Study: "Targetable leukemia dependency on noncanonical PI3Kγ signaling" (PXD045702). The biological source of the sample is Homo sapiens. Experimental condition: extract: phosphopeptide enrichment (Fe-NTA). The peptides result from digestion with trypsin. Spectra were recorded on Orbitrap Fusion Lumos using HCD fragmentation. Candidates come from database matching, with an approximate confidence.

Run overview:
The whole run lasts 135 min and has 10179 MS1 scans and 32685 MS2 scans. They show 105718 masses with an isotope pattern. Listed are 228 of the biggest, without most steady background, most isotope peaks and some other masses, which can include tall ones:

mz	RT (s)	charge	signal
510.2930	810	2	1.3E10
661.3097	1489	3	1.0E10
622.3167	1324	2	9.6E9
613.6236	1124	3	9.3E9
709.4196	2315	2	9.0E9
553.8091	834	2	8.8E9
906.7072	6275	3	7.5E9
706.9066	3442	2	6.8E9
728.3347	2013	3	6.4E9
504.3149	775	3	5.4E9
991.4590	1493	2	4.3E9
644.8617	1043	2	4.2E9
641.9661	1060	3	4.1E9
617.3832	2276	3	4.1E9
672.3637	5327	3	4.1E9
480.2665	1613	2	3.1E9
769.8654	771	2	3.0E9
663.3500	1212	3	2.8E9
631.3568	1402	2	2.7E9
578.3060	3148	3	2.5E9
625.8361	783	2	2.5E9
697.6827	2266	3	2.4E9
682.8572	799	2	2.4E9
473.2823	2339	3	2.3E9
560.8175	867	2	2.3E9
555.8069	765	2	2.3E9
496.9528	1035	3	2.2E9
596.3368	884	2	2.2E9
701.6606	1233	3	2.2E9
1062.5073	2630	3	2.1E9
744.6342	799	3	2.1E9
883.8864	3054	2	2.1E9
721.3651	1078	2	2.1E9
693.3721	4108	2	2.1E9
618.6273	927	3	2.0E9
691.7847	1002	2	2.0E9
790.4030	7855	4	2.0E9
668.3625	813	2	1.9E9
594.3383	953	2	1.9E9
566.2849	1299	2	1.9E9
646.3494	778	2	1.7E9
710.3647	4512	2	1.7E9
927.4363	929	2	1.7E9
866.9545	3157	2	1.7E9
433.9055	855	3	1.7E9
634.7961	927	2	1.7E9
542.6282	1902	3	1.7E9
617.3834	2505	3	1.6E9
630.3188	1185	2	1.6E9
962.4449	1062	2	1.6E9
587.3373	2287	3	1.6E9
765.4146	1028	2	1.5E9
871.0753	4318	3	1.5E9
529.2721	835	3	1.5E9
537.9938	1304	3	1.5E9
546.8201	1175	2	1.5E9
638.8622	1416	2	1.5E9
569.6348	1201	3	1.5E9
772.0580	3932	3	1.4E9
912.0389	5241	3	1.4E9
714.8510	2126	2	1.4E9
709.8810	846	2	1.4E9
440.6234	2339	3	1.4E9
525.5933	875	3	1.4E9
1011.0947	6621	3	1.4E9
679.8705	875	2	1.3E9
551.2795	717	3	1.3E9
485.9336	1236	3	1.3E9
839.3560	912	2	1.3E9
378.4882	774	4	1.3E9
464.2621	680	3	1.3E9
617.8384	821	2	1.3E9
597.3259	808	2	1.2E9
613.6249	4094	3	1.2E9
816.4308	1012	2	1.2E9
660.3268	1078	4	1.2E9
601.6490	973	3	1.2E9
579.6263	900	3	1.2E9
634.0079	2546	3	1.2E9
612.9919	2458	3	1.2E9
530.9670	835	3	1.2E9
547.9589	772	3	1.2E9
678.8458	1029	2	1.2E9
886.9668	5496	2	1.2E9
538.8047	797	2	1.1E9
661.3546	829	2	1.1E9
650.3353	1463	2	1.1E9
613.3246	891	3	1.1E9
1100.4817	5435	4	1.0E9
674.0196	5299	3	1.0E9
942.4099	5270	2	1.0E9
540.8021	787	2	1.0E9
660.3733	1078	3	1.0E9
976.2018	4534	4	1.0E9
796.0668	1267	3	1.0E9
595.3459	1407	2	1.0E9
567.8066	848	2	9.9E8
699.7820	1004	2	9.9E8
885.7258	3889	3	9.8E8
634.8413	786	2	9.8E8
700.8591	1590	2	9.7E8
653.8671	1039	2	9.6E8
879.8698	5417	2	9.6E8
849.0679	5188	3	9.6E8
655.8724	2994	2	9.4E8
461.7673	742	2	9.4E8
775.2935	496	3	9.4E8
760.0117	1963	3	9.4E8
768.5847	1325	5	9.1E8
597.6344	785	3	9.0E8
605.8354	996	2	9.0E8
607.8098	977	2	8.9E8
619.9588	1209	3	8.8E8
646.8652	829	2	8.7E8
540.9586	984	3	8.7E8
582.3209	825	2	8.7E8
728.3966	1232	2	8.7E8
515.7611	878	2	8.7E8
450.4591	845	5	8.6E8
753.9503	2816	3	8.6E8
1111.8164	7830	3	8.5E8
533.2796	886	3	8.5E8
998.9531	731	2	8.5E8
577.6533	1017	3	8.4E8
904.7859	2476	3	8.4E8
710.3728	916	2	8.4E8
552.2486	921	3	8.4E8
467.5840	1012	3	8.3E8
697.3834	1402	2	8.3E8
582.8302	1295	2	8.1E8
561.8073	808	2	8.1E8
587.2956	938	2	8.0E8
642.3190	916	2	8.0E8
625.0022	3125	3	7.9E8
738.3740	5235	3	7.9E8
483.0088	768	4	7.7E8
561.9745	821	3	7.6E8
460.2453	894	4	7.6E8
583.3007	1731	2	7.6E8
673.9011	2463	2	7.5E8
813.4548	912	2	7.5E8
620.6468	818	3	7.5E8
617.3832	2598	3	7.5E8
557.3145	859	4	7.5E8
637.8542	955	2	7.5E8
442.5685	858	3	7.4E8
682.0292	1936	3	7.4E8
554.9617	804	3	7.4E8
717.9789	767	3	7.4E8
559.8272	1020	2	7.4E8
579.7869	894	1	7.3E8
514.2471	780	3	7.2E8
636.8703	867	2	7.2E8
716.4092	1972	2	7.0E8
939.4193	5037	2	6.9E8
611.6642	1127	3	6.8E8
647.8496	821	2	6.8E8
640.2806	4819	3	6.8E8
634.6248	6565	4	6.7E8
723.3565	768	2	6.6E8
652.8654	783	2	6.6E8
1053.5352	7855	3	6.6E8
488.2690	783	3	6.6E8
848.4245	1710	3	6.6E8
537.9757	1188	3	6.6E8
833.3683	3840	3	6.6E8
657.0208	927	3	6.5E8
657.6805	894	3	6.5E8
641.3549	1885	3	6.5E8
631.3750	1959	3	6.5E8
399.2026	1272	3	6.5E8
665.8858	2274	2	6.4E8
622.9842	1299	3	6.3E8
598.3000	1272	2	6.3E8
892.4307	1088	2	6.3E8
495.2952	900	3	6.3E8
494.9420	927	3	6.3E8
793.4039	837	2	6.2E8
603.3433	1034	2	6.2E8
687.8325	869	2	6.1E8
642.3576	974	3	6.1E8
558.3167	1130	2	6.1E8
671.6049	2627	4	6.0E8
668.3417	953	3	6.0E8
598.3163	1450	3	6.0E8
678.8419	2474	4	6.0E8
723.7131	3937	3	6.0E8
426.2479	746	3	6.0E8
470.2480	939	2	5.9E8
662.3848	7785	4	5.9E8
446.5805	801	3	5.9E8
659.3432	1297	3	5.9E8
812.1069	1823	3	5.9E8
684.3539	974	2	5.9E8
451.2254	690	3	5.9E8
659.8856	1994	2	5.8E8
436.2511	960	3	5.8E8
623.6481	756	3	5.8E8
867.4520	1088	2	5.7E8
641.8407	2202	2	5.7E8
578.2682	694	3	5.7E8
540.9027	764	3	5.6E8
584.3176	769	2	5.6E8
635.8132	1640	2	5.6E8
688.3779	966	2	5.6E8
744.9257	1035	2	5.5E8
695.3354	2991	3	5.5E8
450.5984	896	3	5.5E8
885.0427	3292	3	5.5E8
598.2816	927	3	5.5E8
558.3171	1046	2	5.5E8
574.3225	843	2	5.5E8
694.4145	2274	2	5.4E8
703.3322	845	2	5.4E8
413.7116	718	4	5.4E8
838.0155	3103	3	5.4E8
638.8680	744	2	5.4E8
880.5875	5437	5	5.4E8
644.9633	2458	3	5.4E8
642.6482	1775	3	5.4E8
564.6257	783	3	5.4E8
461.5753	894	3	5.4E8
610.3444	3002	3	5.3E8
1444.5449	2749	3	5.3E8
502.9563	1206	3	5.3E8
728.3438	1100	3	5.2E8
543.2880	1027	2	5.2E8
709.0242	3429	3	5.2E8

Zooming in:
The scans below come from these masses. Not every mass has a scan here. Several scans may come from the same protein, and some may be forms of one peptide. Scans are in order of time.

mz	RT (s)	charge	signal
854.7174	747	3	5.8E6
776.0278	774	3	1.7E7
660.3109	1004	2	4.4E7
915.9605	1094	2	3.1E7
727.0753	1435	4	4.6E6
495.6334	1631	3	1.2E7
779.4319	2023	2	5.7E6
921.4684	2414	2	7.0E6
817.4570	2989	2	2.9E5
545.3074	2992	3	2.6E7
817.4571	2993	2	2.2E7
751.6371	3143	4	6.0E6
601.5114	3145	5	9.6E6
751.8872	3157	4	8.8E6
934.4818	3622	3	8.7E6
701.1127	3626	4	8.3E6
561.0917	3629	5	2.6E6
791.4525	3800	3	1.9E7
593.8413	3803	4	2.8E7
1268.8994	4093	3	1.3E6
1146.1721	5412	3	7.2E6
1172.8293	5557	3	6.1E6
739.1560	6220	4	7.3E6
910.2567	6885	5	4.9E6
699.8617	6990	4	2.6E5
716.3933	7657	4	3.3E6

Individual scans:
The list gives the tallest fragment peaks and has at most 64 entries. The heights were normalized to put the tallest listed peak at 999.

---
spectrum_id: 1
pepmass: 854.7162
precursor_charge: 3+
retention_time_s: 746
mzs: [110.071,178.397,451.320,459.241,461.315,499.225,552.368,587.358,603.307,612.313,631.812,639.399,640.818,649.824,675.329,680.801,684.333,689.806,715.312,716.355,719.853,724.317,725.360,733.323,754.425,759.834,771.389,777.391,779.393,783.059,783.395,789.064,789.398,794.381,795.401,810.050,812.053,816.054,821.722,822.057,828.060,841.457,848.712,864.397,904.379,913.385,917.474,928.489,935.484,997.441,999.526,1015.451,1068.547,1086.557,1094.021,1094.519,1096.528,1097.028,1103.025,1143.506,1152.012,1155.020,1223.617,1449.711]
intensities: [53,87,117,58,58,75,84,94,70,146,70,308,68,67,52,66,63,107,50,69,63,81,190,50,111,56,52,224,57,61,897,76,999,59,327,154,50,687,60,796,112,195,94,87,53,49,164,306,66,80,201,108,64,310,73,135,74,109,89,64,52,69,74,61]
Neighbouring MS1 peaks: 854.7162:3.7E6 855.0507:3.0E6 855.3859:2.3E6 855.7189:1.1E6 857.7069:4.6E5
Fragment ions:
- imm(H), 110.071
- y1, 451.320
- b1, 461.315
- y2, 552.368
- b3-H3PO4, 587.358
- y9-H2O++, 603.307
- y9++, 612.313
- y3, 639.399
- b10-H3PO4++, 689.806
- y11-H2O++, 716.355
- y11++, 725.360
- b11-H3PO4++, 733.323
- y4, 754.425
- p-H3PO4+++, 822.057
- y5, 841.457
- p-H2O+++, 848.712
- b15-H3PO4++, 913.385
- y6, 928.489
- y7, 999.526
- b7-H3PO4, 1015.451
- y8-H2O, 1068.547
- y8, 1086.557
- y9, 1223.617
- y11, 1449.711
Call: [+304.2071]-RGS[+79.9663]SSSS[+79.9663]PEHSASSDSTK[+304.2071]
Match confidence: 0.35
Other contenders: [+304.2071]-RGSSS[+79.9663]SS[+79.9663]PEHSASSDSTK[+304.2071] [0.15]; [+304.2071]-RGSS[+79.9663]SSS[+79.9663]PEHSASSDSTK[+304.2071] [0.15]; [+304.2071]-RGSSSS[+79.9663]S[+79.9663]PEHSASSDSTK[+304.2071] [0.10]

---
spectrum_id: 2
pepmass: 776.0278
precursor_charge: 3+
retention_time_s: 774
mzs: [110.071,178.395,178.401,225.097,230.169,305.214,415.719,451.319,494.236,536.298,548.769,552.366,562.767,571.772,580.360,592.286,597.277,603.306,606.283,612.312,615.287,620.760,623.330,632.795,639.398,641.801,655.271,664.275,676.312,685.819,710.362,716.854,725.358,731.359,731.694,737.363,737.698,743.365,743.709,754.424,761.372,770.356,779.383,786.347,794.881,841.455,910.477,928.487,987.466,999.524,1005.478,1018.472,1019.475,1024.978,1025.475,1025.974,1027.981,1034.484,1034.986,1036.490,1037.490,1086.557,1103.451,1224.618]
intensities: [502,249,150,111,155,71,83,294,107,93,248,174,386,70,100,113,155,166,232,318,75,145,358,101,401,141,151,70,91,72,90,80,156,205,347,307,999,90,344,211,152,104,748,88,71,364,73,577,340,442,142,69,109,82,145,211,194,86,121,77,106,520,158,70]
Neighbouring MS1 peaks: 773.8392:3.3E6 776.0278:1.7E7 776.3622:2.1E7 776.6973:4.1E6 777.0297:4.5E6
Fragment ions:
- imm(H), 110.071
- int HS, 225.097
- intact tag, 305.214
- y1, 451.319
- b3, 536.298
- y2, 552.366
- b9-H3PO4++, 571.772
- y9-H2O++, 603.306
- y9++, 612.312
- b10-H3PO4++, 615.287
- b9++, 620.760
- b4, 623.330
- y3, 639.398
- b10-H2O++, 655.271
- b10++, 664.275
- b5, 710.362
- y11++, 725.358
- p-H3PO4+++, 743.365
- y4, 754.424
- p-NH3+++, 770.356
- b6-H3PO4, 779.383
- y5, 841.455
- y6-H2O, 910.477
- y6, 928.487
- y7, 999.524
- b8-H3PO4, 1005.478
- y8, 1086.557
- b8, 1103.451
Call: [+304.2071]-GSSSSS[+79.9663]PEHSASSDSTK[+304.2071]
Match confidence: 0.98

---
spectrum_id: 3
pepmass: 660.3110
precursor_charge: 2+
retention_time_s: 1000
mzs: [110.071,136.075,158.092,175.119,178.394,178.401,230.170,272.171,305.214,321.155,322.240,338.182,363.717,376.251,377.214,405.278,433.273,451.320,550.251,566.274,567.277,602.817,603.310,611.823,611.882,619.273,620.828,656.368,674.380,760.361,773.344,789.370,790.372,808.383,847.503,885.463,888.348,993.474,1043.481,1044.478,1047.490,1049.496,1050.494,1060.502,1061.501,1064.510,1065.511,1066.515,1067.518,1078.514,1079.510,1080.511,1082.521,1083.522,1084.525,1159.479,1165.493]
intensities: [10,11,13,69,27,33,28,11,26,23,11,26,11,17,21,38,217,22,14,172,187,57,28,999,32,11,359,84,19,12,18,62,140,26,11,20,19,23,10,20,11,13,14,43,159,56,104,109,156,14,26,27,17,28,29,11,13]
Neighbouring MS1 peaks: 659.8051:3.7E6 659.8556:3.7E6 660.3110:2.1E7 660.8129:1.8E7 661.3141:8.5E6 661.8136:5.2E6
Fragment ions:
- imm(Y), 136.075
- y1-NH3, 158.092
- y1, 175.119
- intact tag, 305.214
- y2-NH3, 321.155
- y2, 338.182
- a1, 405.278
- b1, 433.273
- y4, 566.274
- b4-H3PO4, 656.368
- y7-H3PO4, 789.370
Call: [+304.2071]-QPGS[+79.9663]PMYR
Match confidence: 0.99

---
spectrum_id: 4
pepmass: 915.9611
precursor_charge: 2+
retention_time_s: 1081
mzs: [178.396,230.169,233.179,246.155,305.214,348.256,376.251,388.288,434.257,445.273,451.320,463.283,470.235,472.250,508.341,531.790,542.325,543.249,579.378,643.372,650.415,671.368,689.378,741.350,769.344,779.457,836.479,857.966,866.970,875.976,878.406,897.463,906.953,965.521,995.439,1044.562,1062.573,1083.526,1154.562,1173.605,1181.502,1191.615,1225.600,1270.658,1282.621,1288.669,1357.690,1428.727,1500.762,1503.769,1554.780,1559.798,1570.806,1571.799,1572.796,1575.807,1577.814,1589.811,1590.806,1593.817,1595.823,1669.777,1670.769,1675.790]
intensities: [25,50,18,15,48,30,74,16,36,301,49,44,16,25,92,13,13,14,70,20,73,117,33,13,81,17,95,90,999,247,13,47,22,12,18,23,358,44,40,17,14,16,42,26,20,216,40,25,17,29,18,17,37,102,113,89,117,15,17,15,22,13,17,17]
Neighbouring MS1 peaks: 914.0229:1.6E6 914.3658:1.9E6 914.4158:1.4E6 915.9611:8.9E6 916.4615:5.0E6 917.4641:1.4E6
Fragment ions:
- intact tag, 305.214
- a1, 348.256
- b1, 376.251
- b2-H3PO4, 445.273
- y1, 451.320
- y2, 508.341
- y8++, 531.790
- b3-H3PO4, 542.325
- b2, 543.249
- y3, 579.378
- y4, 650.415
- b4-H3PO4, 671.368
- a4, 741.350
- b4, 769.344
- y5, 779.457
- y6, 836.479
- p-H3PO4++, 866.970
- b6-H3PO4, 897.463
- p-H2O++, 906.953
- y7, 965.521
- b6, 995.439
- y8-H2O, 1044.562
- y8, 1062.573
- b8-H3PO4, 1083.526
- b9-H3PO4, 1154.562
- y9-H2O, 1173.605
- b8, 1181.502
- y9, 1191.615
- b10-H3PO4, 1225.600
- y10-H2O, 1270.658
- b11-H3PO4, 1282.621
- y10, 1288.669
- y11-H3PO4, 1357.690
Call: [+304.2071]-AS[+79.9663]PEPEGEAAGK[+304.2071]
Match confidence: 0.99

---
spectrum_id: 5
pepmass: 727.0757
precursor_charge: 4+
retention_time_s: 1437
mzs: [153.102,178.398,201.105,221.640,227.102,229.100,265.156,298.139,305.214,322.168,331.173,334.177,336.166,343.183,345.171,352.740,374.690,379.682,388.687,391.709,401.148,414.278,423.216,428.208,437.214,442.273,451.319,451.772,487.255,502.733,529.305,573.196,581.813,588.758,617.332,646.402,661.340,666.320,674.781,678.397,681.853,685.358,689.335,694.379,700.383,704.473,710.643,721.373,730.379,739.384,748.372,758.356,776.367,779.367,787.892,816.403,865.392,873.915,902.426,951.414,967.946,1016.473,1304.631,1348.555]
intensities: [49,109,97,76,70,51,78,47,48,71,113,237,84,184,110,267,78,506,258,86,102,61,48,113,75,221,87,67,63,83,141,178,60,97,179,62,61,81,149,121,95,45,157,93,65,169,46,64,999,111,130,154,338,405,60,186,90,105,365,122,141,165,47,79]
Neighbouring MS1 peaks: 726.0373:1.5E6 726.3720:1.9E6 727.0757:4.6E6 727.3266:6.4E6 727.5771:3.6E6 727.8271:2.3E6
Fragment ions:
- int PM-CO, 201.105
- b1++, 221.640
- int PE, 227.102
- int PM, 229.100
- b2++, 265.156
- int PEA, 298.139
- intact tag, 305.214
- y5+++, 334.177
- b3-H2O++, 336.166
- b3++, 345.171
- y3++, 352.740
- b4-H2O++, 379.682
- b4++, 388.687
- int PMGD, 401.148
- a1, 414.278
- b5-H2O++, 428.208
- b5++, 437.214
- b1, 442.273
- y1, 451.319
- y5-H3PO4++, 451.772
- b6++, 502.733
- b2, 529.305
- int PMGDGD, 573.196
- y7-H3PO4++, 581.813
- b8++, 588.758
- y8-H3PO4++, 617.332
- a3, 661.340
- y8++, 666.320
- b10++, 674.781
- y9-H3PO4++, 681.853
- b3, 689.335
- y3, 704.473
- y16+++, 710.643
- y10-H3PO4++, 730.379
- a4, 748.372
- b4-H2O, 758.356
- b4, 776.367
- y10++, 779.367
- y11-H3PO4++, 787.892
- y12-H3PO4++, 816.403
- y12++, 865.392
- y13-H3PO4++, 873.915
- y14-H3PO4++, 902.426
- y14++, 951.414
- y15-H3PO4++, 967.946
- y16-H3PO4++, 1016.473
- b10, 1348.555
Call: [+304.2071]-HSC[+57.0215]SPMGDGDPEAMEES[+79.9663]PRK[+304.2071]
Match confidence: 0.99

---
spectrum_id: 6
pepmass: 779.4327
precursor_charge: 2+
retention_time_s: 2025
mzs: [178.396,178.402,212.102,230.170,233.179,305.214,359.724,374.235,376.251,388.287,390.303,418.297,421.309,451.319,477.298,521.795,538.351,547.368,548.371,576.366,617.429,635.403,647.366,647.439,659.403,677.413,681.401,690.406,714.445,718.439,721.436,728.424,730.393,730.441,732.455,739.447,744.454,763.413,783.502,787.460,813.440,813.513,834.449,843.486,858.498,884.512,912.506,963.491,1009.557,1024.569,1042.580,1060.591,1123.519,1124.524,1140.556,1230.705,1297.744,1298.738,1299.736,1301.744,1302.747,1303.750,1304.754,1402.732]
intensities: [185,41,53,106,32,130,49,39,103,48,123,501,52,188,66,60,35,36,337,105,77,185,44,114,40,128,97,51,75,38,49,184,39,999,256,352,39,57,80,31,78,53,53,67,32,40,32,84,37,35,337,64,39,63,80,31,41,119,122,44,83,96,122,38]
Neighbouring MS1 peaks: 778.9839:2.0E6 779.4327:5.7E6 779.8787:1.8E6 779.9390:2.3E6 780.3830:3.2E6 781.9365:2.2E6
Fragment ions:
- intact tag, 305.214
- a1, 390.303
- b1, 418.297
- y1, 451.319
- y8-H3PO4++, 521.795
- y2, 548.371
- y3, 635.403
- b4, 659.403
- y4-H2O, 714.445
- b5-H3PO4, 728.424
- p-H3PO4++, 730.441
- y4, 732.455
- y6-H3PO4, 858.498
- b7-H3PO4, 912.506
- b8-H3PO4, 1009.557
- y8-H3PO4, 1042.580
- y8, 1140.556
Call: [+304.2071]-LPSGS[+79.9663]PSPK[+304.2071]
Match confidence: 0.99

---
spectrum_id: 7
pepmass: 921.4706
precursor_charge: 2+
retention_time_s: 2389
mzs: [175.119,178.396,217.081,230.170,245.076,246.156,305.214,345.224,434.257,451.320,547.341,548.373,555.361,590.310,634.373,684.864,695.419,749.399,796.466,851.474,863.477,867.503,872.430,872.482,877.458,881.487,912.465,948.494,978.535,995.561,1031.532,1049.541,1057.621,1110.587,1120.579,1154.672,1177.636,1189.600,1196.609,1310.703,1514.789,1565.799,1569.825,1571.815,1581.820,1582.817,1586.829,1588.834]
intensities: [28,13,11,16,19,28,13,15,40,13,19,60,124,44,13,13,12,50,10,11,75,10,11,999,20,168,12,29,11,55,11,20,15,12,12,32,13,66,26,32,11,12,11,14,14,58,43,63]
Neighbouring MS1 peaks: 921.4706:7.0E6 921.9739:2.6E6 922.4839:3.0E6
Fragment ions:
- y1, 175.119
- y2, 246.156
- intact tag, 305.214
- y3, 345.224
- b1, 434.257
- b2, 547.341
- y5, 555.361
- b3, 634.373
- y7-H3PO4, 695.419
- b4, 749.399
- y8-H3PO4, 796.466
- y9-H3PO4, 867.503
- p-H3PO4++, 872.482
- b5, 877.458
- p-H2O++, 912.465
- b6, 948.494
- y10-H3PO4, 995.561
- b7-H2O, 1031.532
- b7, 1049.541
- y11-H3PO4, 1110.587
- b8, 1120.579
- b9-H3PO4, 1189.600
- y13-H3PO4, 1310.703
Call: [+304.2071]-ELSDQATAS[+79.9663]PIVAR
Match confidence: 0.99

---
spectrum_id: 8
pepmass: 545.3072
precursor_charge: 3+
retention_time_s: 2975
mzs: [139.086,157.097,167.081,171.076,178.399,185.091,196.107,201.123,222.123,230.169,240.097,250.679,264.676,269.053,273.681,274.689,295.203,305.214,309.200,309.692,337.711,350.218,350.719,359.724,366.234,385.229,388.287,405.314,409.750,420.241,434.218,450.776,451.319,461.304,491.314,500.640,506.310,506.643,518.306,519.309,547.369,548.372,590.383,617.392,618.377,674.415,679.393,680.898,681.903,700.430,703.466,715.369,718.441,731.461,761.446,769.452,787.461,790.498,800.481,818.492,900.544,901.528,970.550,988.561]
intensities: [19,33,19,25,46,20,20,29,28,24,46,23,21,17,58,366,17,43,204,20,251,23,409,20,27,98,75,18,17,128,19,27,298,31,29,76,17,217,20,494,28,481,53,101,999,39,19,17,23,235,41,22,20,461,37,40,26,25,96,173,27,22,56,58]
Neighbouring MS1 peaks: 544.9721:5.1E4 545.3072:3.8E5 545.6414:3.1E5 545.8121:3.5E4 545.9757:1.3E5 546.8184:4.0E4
Fragment ions:
- int LS, 201.123
- int TS[+79.9663], 269.053
- y2++, 274.689
- intact tag, 305.214
- y3-H3PO4++, 309.200
- y4-H3PO4++, 359.724
- b1, 420.241
- y1, 451.319
- a2, 491.314
- b2, 519.309
- y2, 548.372
- a3, 590.383
- y3-H3PO4, 617.392
- b3, 618.377
- a4, 703.466
- y3, 715.369
- y4-H3PO4, 718.441
- b4, 731.461
- a5, 790.498
- b5-H2O, 800.481
- b5, 818.492
- b6-H2O, 901.528
- b7-H3PO4, 988.561
Call: [+304.2071]-DVVLSTS[+79.9663]PK[+304.2071]
Match confidence: 0.99

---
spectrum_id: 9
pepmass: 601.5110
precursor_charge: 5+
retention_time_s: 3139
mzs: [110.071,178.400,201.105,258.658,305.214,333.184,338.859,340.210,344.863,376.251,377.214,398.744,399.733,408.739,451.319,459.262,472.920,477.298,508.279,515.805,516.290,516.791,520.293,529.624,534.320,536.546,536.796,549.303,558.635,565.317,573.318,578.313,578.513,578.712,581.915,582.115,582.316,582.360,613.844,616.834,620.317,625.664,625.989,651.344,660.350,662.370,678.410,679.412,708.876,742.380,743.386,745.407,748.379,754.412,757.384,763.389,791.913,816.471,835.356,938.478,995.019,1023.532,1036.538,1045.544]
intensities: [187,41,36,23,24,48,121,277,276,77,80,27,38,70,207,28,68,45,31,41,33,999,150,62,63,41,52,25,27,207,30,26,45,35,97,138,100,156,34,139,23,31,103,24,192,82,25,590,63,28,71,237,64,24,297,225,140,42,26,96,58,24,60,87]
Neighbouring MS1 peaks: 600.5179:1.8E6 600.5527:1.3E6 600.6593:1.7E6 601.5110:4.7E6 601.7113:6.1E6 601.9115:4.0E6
Fragment ions:
- imm(H), 110.071
- intact tag, 305.214
- y3++, 340.210
- b1, 376.251
- y4++, 408.739
- y1, 451.319
- y5++, 459.262
- y10+++, 472.920
- b2, 477.298
- b7-NH3++, 508.279
- y6++, 515.805
- b7++, 516.791
- b3, 534.320
- b8++, 565.317
- y7++, 573.318
- p-H3PO4^5, 581.915
- p-H3PO4^5 isotope, 582.115
- p-H3PO4^5 2nd isotope, 582.316
- y2, 582.360
- b9++, 613.844
- y8++, 616.834
- y9-H2O++, 651.344
- y9++, 660.350
- b10++, 662.370
- y3, 679.412
- y10++, 708.876
- y11-H3PO4++, 743.386
- b12-H3PO4++, 745.407
- b5, 763.389
- y12-H3PO4++, 791.913
- y4, 816.471
- b16-H3PO4++, 938.478
- b17-H3PO4++, 995.019
- b18-H3PO4++, 1045.544
Call: [+304.2071]-ATGNDLRPPPPS[+79.9663]PSSDLTHPMK[+304.2071]
Match confidence: 0.95

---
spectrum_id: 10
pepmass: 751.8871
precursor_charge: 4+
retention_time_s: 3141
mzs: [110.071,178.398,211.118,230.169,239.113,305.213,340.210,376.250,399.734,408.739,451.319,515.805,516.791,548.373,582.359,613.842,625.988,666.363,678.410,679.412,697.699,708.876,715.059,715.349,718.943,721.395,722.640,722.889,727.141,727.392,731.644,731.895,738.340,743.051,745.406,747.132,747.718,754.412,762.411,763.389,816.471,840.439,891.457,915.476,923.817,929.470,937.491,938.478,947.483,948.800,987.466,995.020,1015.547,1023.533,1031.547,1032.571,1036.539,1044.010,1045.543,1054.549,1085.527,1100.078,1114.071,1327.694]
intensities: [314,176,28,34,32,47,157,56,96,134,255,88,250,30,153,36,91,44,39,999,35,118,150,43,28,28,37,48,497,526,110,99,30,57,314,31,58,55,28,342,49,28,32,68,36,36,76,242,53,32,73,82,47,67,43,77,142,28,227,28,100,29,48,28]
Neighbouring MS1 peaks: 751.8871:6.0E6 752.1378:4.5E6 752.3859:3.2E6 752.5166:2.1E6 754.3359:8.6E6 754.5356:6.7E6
Fragment ions:
- imm(H), 110.071
- int TH-CO, 211.118
- int TH, 239.113
- intact tag, 305.213
- y3++, 340.210
- b1, 376.250
- y4++, 408.739
- y1, 451.319
- y6++, 515.805
- b7++, 516.791
- y2, 582.359
- b9++, 613.842
- y3, 679.412
- y10++, 708.876
- p-H3PO4++++, 727.141
- p-H3PO4++++ isotope, 727.392
- b12-H3PO4++, 745.406
- p-H2O++++, 747.132
- y17+++, 747.718
- b5, 763.389
- y4, 816.471
- y13-H3PO4++, 840.439
- y15-H3PO4++, 937.491
- b16-H3PO4++, 938.478
- b16++, 987.466
- b17-H3PO4++, 995.020
- b7-NH3, 1015.547
- b7, 1032.571
- b17++, 1044.010
- b18-H3PO4++, 1045.543
- b18-H2O++, 1085.527
- b19-H3PO4++, 1114.071
Call: [+304.2071]-ATGNDLRPPPPS[+79.9663]PSSDLTHPMK[+304.2071] at M+1
Match confidence: 0.95

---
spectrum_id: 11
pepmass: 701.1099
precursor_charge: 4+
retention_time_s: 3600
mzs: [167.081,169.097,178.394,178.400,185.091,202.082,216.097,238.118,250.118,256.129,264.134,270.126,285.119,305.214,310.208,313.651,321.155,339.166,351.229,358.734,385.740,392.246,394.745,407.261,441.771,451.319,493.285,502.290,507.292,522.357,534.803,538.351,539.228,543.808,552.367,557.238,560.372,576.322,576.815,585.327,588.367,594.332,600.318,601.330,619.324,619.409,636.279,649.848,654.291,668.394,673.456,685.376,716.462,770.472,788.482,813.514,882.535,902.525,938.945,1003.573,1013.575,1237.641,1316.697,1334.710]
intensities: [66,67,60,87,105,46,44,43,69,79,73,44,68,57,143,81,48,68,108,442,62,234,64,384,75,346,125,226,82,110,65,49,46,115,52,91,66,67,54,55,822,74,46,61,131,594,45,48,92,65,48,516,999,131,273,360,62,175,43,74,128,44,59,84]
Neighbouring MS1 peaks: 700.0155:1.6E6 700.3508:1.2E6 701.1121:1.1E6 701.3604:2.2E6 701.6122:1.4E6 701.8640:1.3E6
Fragment ions:
- int PA, 169.097
- int SN, 202.082
- int NT, 216.097
- int PAS-H2O, 238.118
- int PAS, 256.129
- intact tag, 305.214
- y3++, 310.208
- y4++, 358.734
- b1, 392.246
- y5++, 407.261
- y6-H3PO4++, 441.771
- y1, 451.319
- y7-H3PO4++, 507.292
- y2, 522.357
- a3, 560.372
- b3, 588.367
- y9-H3PO4++, 601.330
- y3, 619.409
- y11-H3PO4++, 685.376
- y4, 716.462
- b5-H2O, 770.472
- b5, 788.482
- y5, 813.514
- y6-H3PO4, 882.535
- b6, 902.525
- b7, 1003.573
- y7-H3PO4, 1013.575
- b10-H2O, 1316.697
- b10, 1334.710
Call: [+304.2071]-SPVLSNTTTEPASTMS[+79.9663]PPPAK[+304.2071]
Match confidence: 0.99

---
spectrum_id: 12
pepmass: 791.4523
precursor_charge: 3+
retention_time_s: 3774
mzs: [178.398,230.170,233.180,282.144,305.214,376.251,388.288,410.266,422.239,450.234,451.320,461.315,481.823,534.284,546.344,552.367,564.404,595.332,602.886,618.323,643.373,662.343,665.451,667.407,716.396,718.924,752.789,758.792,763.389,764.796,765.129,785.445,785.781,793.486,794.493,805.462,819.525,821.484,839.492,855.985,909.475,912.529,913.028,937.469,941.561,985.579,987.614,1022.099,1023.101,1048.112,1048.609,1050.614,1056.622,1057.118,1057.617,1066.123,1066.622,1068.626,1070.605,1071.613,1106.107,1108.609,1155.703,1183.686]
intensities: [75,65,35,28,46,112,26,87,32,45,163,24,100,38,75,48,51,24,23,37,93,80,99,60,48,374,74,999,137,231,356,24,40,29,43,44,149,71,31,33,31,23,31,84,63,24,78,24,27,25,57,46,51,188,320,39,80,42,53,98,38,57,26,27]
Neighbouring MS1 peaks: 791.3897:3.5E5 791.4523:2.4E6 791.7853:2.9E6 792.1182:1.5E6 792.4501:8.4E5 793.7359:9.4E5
Fragment ions:
- intact tag, 305.214
- y1, 451.320
- b1, 461.315
- b3-H3PO4++, 481.823
- b4-H3PO4++, 546.344
- y2, 564.404
- b4++, 595.332
- b5-H3PO4++, 602.886
- y3, 665.451
- b6-H3PO4++, 667.407
- b6++, 716.396
- p-H3PO4+++, 758.792
- p-H2O+++, 785.445
- p-NH3+++, 785.781
- y4, 794.493
- b8-H3PO4++, 805.462
- b9-H3PO4++, 855.985
- b10-H3PO4++, 912.529
- b10-H3PO4++ isotope, 913.028
- y5, 941.561
- y6, 1070.605
- y7, 1183.686
Call: [+304.2071]-RK[+304.2071]S[+79.9663]ELEFETLK[+304.2071]
Match confidence: 0.99

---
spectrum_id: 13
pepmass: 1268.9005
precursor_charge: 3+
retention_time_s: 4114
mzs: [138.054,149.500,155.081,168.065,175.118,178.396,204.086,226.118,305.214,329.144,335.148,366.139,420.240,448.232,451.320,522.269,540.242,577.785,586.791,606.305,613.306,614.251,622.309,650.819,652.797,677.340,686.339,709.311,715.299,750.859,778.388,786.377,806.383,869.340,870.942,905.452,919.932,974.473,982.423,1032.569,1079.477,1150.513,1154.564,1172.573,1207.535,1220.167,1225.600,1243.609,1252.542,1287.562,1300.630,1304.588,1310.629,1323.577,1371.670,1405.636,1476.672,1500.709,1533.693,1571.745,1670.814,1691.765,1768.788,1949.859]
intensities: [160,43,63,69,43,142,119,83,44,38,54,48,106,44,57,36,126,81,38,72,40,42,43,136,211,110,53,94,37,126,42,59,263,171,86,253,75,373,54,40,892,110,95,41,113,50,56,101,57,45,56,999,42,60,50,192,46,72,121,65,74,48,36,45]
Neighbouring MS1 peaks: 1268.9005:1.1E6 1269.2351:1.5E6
Fragment ions:
- int PG, 155.081
- y1, 175.118
- int PGA, 226.118
- intact tag, 305.214
- int AGAE, 329.144
- y2, 335.148
- b1, 420.240
- y3, 448.232
- y8++, 540.242
- b3, 606.305
- y11++, 652.797
- b4, 677.340
- y5, 709.311
- a5, 778.388
- b5, 806.383
- y6, 869.340
- b6, 905.452
- b7-H3PO4, 974.473
- y7, 982.423
- y8, 1079.477
- y9, 1150.513
- b9-H3PO4, 1172.573
- y10, 1207.535
- b10-H3PO4, 1243.609
- b9-H2O, 1252.542
- y11-NH3, 1287.562
- b11-H3PO4, 1300.630
- y11, 1304.588
- b10-H2O, 1323.577
- b12-H3PO4, 1371.670
- y12, 1405.636
- y13, 1476.672
- b13-H3PO4, 1500.709
- y14, 1533.693
- b14-H3PO4, 1571.745
- b15-H3PO4, 1670.814
- y16, 1691.765
- b15, 1768.788
- y20, 1949.859
Call: [+304.2071]-N[+0.9840]GEAEVS[+79.9663]PTAGAEAVSGGGSGTGATPGAPLC[+57.0215]C[+57.0215]TLC[+57.0215]R
Match confidence: 0.90

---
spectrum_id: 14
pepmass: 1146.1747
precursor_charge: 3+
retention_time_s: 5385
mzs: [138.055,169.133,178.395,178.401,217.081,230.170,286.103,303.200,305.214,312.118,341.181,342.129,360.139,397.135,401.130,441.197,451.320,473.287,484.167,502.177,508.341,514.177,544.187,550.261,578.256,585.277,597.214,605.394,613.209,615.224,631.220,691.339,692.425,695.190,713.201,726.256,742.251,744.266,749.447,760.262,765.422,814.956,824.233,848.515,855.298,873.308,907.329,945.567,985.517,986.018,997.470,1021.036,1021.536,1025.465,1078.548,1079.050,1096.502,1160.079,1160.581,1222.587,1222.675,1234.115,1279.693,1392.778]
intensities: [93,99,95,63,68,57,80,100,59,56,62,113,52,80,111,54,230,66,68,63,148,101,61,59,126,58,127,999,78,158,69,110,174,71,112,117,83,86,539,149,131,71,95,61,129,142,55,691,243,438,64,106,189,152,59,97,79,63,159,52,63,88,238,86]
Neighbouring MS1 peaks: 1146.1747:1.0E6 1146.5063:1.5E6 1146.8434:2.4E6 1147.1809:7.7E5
Fragment ions:
- int SE, 217.081
- y3++, 303.200
- intact tag, 305.214
- b3-H2O, 312.118
- int PVGS, 341.181
- int PED, 342.129
- int TEE, 360.139
- int PEDV, 441.197
- y1, 451.320
- y7++, 473.287
- y2, 508.341
- b5-H3PO4, 514.177
- int PEDVH, 578.256
- y3, 605.394
- b6-H3PO4, 615.224
- int PEDVHL, 691.339
- y4, 692.425
- b6-H2O, 695.190
- b6, 713.201
- b7-H3PO4, 744.266
- y5, 749.447
- y13++, 765.422
- y14++, 814.956
- b7-H2O, 824.233
- y6, 848.515
- b8-H3PO4, 873.308
- y7, 945.567
- y17++, 985.517
- y17++ isotope, 986.018
- y18++, 1021.036
- y18++ isotope, 1021.536
- y19++, 1078.548
- y19++ isotope, 1079.050
- y20++, 1160.079
- y20++ isotope, 1160.581
- y10, 1222.675
- y11, 1279.693
- y12, 1392.778
Call: [+42.0106]-ASES[+79.9663]DTEEFYDAPEDVHLGGGYPVGSPGK[+304.2071]
Match confidence: 0.50
Other contenders: [+42.0106]-AS[+79.9663]ESDTEEFYDAPEDVHLGGGYPVGSPGK[+304.2071] [0.45]

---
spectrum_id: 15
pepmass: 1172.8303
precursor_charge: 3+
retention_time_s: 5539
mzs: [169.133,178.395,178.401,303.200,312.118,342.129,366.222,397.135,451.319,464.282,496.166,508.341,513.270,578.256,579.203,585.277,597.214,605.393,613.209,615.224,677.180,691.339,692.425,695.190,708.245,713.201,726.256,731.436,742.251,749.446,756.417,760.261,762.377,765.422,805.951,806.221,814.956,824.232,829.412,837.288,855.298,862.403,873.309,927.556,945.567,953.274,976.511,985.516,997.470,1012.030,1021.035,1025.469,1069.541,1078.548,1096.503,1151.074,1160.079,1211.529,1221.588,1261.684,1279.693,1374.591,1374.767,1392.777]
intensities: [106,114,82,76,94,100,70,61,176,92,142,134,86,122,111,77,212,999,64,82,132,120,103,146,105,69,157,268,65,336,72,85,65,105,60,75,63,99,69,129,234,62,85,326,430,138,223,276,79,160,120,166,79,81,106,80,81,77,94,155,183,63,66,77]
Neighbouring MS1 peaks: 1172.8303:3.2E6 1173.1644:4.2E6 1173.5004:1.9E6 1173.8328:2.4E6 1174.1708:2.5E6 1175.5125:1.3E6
Fragment ions:
- y3++, 303.200
- b3-H3PO4, 312.118
- int PED, 342.129
- y5-H3PO4++, 366.222
- y1, 451.319
- y7-H3PO4++, 464.282
- y2, 508.341
- y7++, 513.270
- int PEDVH, 578.256
- y3, 605.393
- b6-H3PO4, 615.224
- int PEDVHL, 691.339
- b6-H2O, 695.190
- b6, 713.201
- y5-H3PO4, 731.436
- y13-H3PO4++, 756.417
- y14-H3PO4++, 805.951
- b7-H2O, 824.232
- y5, 829.412
- b8-H3PO4, 873.309
- y7-H3PO4, 927.556
- b8-H2O, 953.274
- y17-H3PO4++, 976.511
- y18-H3PO4++, 1012.030
- y19-H3PO4++, 1069.541
- y20-H3PO4++, 1151.074
- y11-H3PO4, 1261.684
- y12-H3PO4, 1374.767
Call: [+42.0106]-AS[+79.9663]ESDTEEFYDAPEDVHLGGGYPVGS[+79.9663]PGK[+304.2071]
Match confidence: 0.20
Other contenders: [+42.0106]-AS[+79.9663]ES[+79.9663]DTEEFYDAPEDVHLGGGYPVGSPGK[+304.2071] [0.20]; [+42.0106]-ASES[+79.9663]DTEEFYDAPEDVHLGGGYPVGS[+79.9663]PGK[+304.2071] [0.15]; [+42.0106]-AS[+79.9663]ESDT[+79.9663]EEFYDAPEDVHLGGGYPVGSPGK[+304.2071] [0.15]

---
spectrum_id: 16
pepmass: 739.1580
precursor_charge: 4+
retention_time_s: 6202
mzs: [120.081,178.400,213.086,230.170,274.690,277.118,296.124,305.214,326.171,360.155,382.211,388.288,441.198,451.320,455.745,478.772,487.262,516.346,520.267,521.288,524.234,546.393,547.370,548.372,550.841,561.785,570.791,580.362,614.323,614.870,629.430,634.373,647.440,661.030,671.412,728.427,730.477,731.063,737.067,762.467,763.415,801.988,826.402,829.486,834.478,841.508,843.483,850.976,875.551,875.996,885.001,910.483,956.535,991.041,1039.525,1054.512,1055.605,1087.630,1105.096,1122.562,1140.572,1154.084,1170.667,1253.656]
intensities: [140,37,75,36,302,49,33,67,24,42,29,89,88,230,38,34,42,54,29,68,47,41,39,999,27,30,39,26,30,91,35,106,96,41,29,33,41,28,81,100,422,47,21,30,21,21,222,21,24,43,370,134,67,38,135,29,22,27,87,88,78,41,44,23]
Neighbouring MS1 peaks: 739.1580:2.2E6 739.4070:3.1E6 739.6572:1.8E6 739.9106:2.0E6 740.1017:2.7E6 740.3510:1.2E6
Fragment ions:
- imm(F), 120.081
- int PD, 213.086
- y2++, 274.690
- int EF, 277.118
- intact tag, 305.214
- int PDI, 326.171
- int PDID, 441.198
- y1, 451.320
- b2, 521.288
- int LK[+304.2071], 546.393
- y2, 548.372
- int K[+304.2071]T[+79.9663], 614.323
- y3-H2O, 629.430
- b3, 634.373
- y3, 647.440
- y13+++, 731.063
- y4, 762.467
- b4, 763.415
- y9-H3PO4++, 801.988
- int K[+304.2071]T[+79.9663]PD, 826.402
- b9-H2O++, 834.478
- b9++, 843.483
- y9++, 850.976
- y5, 875.551
- b10-H3PO4++, 885.001
- b5, 910.483
- b12-H3PO4++, 991.041
- b6, 1039.525
- y7, 1087.630
- b14-H3PO4++, 1105.096
- b7-H2O, 1122.562
- b7, 1140.572
- b14++, 1154.084
- y8-H3PO4, 1170.667
- b8, 1253.656
Call: [+304.2071]-SELEFETLK[+304.2071]T[+79.9663]PDIDVPK[+304.2071]
Match confidence: 0.99

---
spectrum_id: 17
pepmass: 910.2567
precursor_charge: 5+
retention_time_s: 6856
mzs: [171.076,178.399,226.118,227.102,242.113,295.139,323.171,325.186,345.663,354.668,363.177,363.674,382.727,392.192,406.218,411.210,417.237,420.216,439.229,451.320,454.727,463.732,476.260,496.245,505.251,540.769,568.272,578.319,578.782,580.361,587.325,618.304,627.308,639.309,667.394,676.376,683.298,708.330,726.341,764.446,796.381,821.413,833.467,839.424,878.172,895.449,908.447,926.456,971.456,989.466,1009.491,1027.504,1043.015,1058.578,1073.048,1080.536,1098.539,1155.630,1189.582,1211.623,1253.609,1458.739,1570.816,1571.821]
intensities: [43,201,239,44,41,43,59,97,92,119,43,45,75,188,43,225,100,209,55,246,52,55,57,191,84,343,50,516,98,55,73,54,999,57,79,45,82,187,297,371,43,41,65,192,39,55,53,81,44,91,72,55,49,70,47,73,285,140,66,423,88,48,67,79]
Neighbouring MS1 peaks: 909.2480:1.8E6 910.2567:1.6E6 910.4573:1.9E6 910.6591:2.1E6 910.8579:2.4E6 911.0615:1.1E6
Fragment ions:
- int PQ, 226.118
- int PE, 227.102
- int PPQ, 323.171
- int PQV, 325.186
- int PHQ, 363.177
- y4++, 382.727
- y5-H3PO4++, 417.237
- int PQVN, 439.229
- y1, 451.320
- int LPHQ, 476.260
- int PQVNE, 568.272
- y8-H3PO4++, 578.319
- y7++, 578.782
- y2, 580.361
- y8-H2O++, 618.304
- y8++, 627.308
- b3, 639.309
- y3, 667.394
- int PQVNED, 683.298
- b4-H2O, 708.330
- b4, 726.341
- y4, 764.446
- b5-H2O, 821.413
- y5-H3PO4, 833.467
- b5, 839.424
- b6-H2O, 908.447
- b6, 926.456
- b7-H2O, 1009.491
- b7, 1027.504
- y7-H3PO4, 1058.578
- y26+++, 1080.536
- b8, 1098.539
- y8-H3PO4, 1155.630
- b9, 1211.623
- y8, 1253.609
Call: [+304.2071]-SC[+57.0215]SSISTALPQVNEDLVSLPHQLPEASEPPQS[+79.9663]PSEK[+304.2071]
Match confidence: 0.90

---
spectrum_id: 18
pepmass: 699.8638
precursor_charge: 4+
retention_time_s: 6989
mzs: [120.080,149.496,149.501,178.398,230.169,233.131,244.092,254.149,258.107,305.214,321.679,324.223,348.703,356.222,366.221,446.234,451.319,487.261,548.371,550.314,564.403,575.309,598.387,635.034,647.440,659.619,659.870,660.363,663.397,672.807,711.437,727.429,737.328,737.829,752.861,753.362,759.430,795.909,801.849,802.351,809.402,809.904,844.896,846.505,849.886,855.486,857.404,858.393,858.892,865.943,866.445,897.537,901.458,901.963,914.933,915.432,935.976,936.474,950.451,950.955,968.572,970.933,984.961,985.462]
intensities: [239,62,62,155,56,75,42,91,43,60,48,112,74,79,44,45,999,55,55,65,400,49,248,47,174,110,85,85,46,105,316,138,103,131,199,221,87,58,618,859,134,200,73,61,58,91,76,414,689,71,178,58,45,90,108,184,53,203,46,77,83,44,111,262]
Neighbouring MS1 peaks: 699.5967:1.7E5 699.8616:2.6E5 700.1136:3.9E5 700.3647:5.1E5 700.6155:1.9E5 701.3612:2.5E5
Fragment ions:
- intact tag, 305.214
- y3-CH4SO++, 324.223
- y3++, 356.222
- y1, 451.319
- y2, 564.403
- b3-H3PO4, 575.309
- y3-CH4SO, 647.440
- b9++, 672.807
- y3, 711.437
- b10++, 737.328
- b10++ isotope, 737.829
- b11-H3PO4++, 752.861
- b11-H3PO4++ isotope, 753.362
- b11++, 801.849
- b11++ isotope, 802.351
- b12-H3PO4++, 809.402
- b12-H3PO4++ isotope, 809.904
- b12-NH3++, 849.886
- b12++, 858.393
- b12++ isotope, 858.892
- b13-H3PO4++, 865.943
- y5, 897.537
- b14-H3PO4++, 901.458
- b14-H3PO4++ isotope, 901.963
- b13++, 914.933
- b13++ isotope, 915.432
- b14++, 950.451
- b14++ isotope, 950.955
- y6, 968.572
- b15-H2O++, 984.961
- b15-NH3++, 985.462
Call: [+304.2071]-S[+79.9663]NSGRELTDEEILASVM[+15.9949]IK[+304.2071]
Match confidence: 0.55
Other contenders: [+304.2071]-SNS[+79.9663]GRELTDEEILASVM[+15.9949]IK[+304.2071] [0.35]; [+304.2071]-SNSGRELT[+79.9663]DEEILASVM[+15.9949]IK[+304.2071] [0.10]

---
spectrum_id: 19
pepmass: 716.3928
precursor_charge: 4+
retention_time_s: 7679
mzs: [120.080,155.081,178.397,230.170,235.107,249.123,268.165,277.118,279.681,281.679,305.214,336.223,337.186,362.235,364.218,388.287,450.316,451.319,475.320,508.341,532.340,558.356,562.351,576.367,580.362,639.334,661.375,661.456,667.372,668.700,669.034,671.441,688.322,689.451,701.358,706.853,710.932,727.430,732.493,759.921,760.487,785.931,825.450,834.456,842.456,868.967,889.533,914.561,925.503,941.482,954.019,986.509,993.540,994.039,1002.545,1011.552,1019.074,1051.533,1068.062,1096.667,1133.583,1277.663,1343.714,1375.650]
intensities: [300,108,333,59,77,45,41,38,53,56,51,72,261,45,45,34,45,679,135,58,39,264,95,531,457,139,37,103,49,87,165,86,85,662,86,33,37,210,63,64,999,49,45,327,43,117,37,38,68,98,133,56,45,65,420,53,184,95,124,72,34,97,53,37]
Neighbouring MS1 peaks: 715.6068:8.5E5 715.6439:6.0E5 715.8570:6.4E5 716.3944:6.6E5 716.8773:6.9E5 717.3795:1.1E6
Fragment ions:
- imm(F), 120.080
- int PG, 155.081
- int FE-CO, 249.123
- int PGL, 268.165
- int FE, 277.118
- y2-H2O++, 281.679
- intact tag, 305.214
- b1, 362.235
- y3++, 364.218
- y1, 451.319
- b2, 475.320
- b3-H2O, 558.356
- y2-H2O, 562.351
- b3, 576.367
- y2, 580.362
- a4, 661.456
- b4-H2O, 671.441
- b4, 689.451
- y16+++, 701.358
- b12-H3PO4++, 710.932
- y3, 727.430
- a5, 732.493
- b12++, 759.921
- b5, 760.487
- y11++, 785.931
- y12-H2O++, 825.450
- y12++, 834.456
- y4, 842.456
- y13-H3PO4++, 868.967
- b15-H3PO4++, 889.533
- b7, 914.561
- y14-H3PO4++, 925.503
- y15-H3PO4++, 954.019
- y6, 986.509
- y16-H3PO4++, 1002.545
- b18-H3PO4++, 1019.074
- y16++, 1051.533
- b18++, 1068.062
- b9-H3PO4, 1096.667
- y7, 1133.583
- y9, 1343.714
Call: [+304.2071]-GLTLAPGLS[+79.9663]PARPLFGSDFEK[+304.2071] at M+1
Match confidence: 0.99

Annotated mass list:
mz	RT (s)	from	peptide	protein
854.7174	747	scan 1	[+304.2071]-RGS[+79.9663]SSSS[+79.9663]PEHSASSDSTK[+304.2071] (only a guess)	USP36, if the peptide is right
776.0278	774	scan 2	[+304.2071]-GSSSSS[+79.9663]PEHSASSDSTK[+304.2071]	USP36
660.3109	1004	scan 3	[+304.2071]-QPGS[+79.9663]PMYR	USP36
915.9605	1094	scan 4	[+304.2071]-AS[+79.9663]PEPEGEAAGK[+304.2071]	IRF2BP1
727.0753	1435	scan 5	[+304.2071]-HSC[+57.0215]SPMGDGDPEAMEES[+79.9663]PRK[+304.2071]	USP36
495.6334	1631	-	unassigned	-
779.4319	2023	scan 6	[+304.2071]-LPSGS[+79.9663]PSPK[+304.2071]	USP36
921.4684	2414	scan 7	[+304.2071]-ELSDQATAS[+79.9663]PIVAR	WDR44
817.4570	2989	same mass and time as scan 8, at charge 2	[+304.2071]-DVVLSTS[+79.9663]PK[+304.2071]	USP36
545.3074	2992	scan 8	[+304.2071]-DVVLSTS[+79.9663]PK[+304.2071]	USP36
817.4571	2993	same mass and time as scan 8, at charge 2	[+304.2071]-DVVLSTS[+79.9663]PK[+304.2071]	USP36
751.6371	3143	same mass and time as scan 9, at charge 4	[+304.2071]-ATGNDLRPPPPS[+79.9663]PSSDLTHPMK[+304.2071]	USP36
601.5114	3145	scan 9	[+304.2071]-ATGNDLRPPPPS[+79.9663]PSSDLTHPMK[+304.2071]	USP36
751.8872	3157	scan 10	[+304.2071]-ATGNDLRPPPPS[+79.9663]PSSDLTHPMK[+304.2071] at M+1	USP36
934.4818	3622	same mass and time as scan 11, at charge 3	[+304.2071]-SPVLSNTTTEPASTMS[+79.9663]PPPAK[+304.2071]	USP36
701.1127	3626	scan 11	[+304.2071]-SPVLSNTTTEPASTMS[+79.9663]PPPAK[+304.2071]	USP36
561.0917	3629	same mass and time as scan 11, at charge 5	[+304.2071]-SPVLSNTTTEPASTMS[+79.9663]PPPAK[+304.2071]	USP36
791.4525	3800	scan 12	[+304.2071]-RK[+304.2071]S[+79.9663]ELEFETLK[+304.2071]	WDR44
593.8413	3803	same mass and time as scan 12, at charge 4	[+304.2071]-RK[+304.2071]S[+79.9663]ELEFETLK[+304.2071]	WDR44
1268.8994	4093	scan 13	[+304.2071]-N[+0.9840]GEAEVS[+79.9663]PTAGAEAVSGGGSGTGATPGAPLC[+57.0215]C[+57.0215]TLC[+57.0215]R	IRF2BP1
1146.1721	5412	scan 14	[+42.0106]-ASES[+79.9663]DTEEFYDAPEDVHLGGGYPVGSPGK[+304.2071] (site uncertain)	WDR44
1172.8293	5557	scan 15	[+42.0106]-AS[+79.9663]ESDTEEFYDAPEDVHLGGGYPVGS[+79.9663]PGK[+304.2071] (only a guess)	WDR44, if the peptide is right
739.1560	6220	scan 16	[+304.2071]-SELEFETLK[+304.2071]T[+79.9663]PDIDVPK[+304.2071]	WDR44
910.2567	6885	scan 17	[+304.2071]-SC[+57.0215]SSISTALPQVNEDLVSLPHQLPEASEPPQS[+79.9663]PSEK[+304.2071]	USP36
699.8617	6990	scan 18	[+304.2071]-S[+79.9663]NSGRELTDEEILASVM[+15.9949]IK[+304.2071] (site uncertain)	WDR44
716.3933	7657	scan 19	[+304.2071]-GLTLAPGLS[+79.9663]PARPLFGSDFEK[+304.2071] at M+1	IRF2BP1

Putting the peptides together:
- Scans 2, 3, 5, 6, 8, 9, 10, 11 and 17: 8 peptides of Ubiquitin carboxyl-terminal hydrolase 36 (USP36, Q9P275). These scans cover residues 509-517, 576-584, 609-625, 667-687, 702-723, 776-811, 868-875 and 936-955 of its 1123 residues. Scan 1 may belong here too.
- Scans 4, 13 and 19: 3 peptides of Interferon regulatory factor 2-binding protein 1 (IRF2BP1, Q8IU81). These scans cover residues 178-198, 383-394 and 472-507 of its 584 residues.
- Scans 7, 12, 14, 16 and 18: 5 peptides of WD repeat-containing protein 44 (WDR44, Q5JSH3). These scans cover residues 2-30, 88-101, 260-278 and 342-360 of its 913 residues. Scan 15 may belong here too.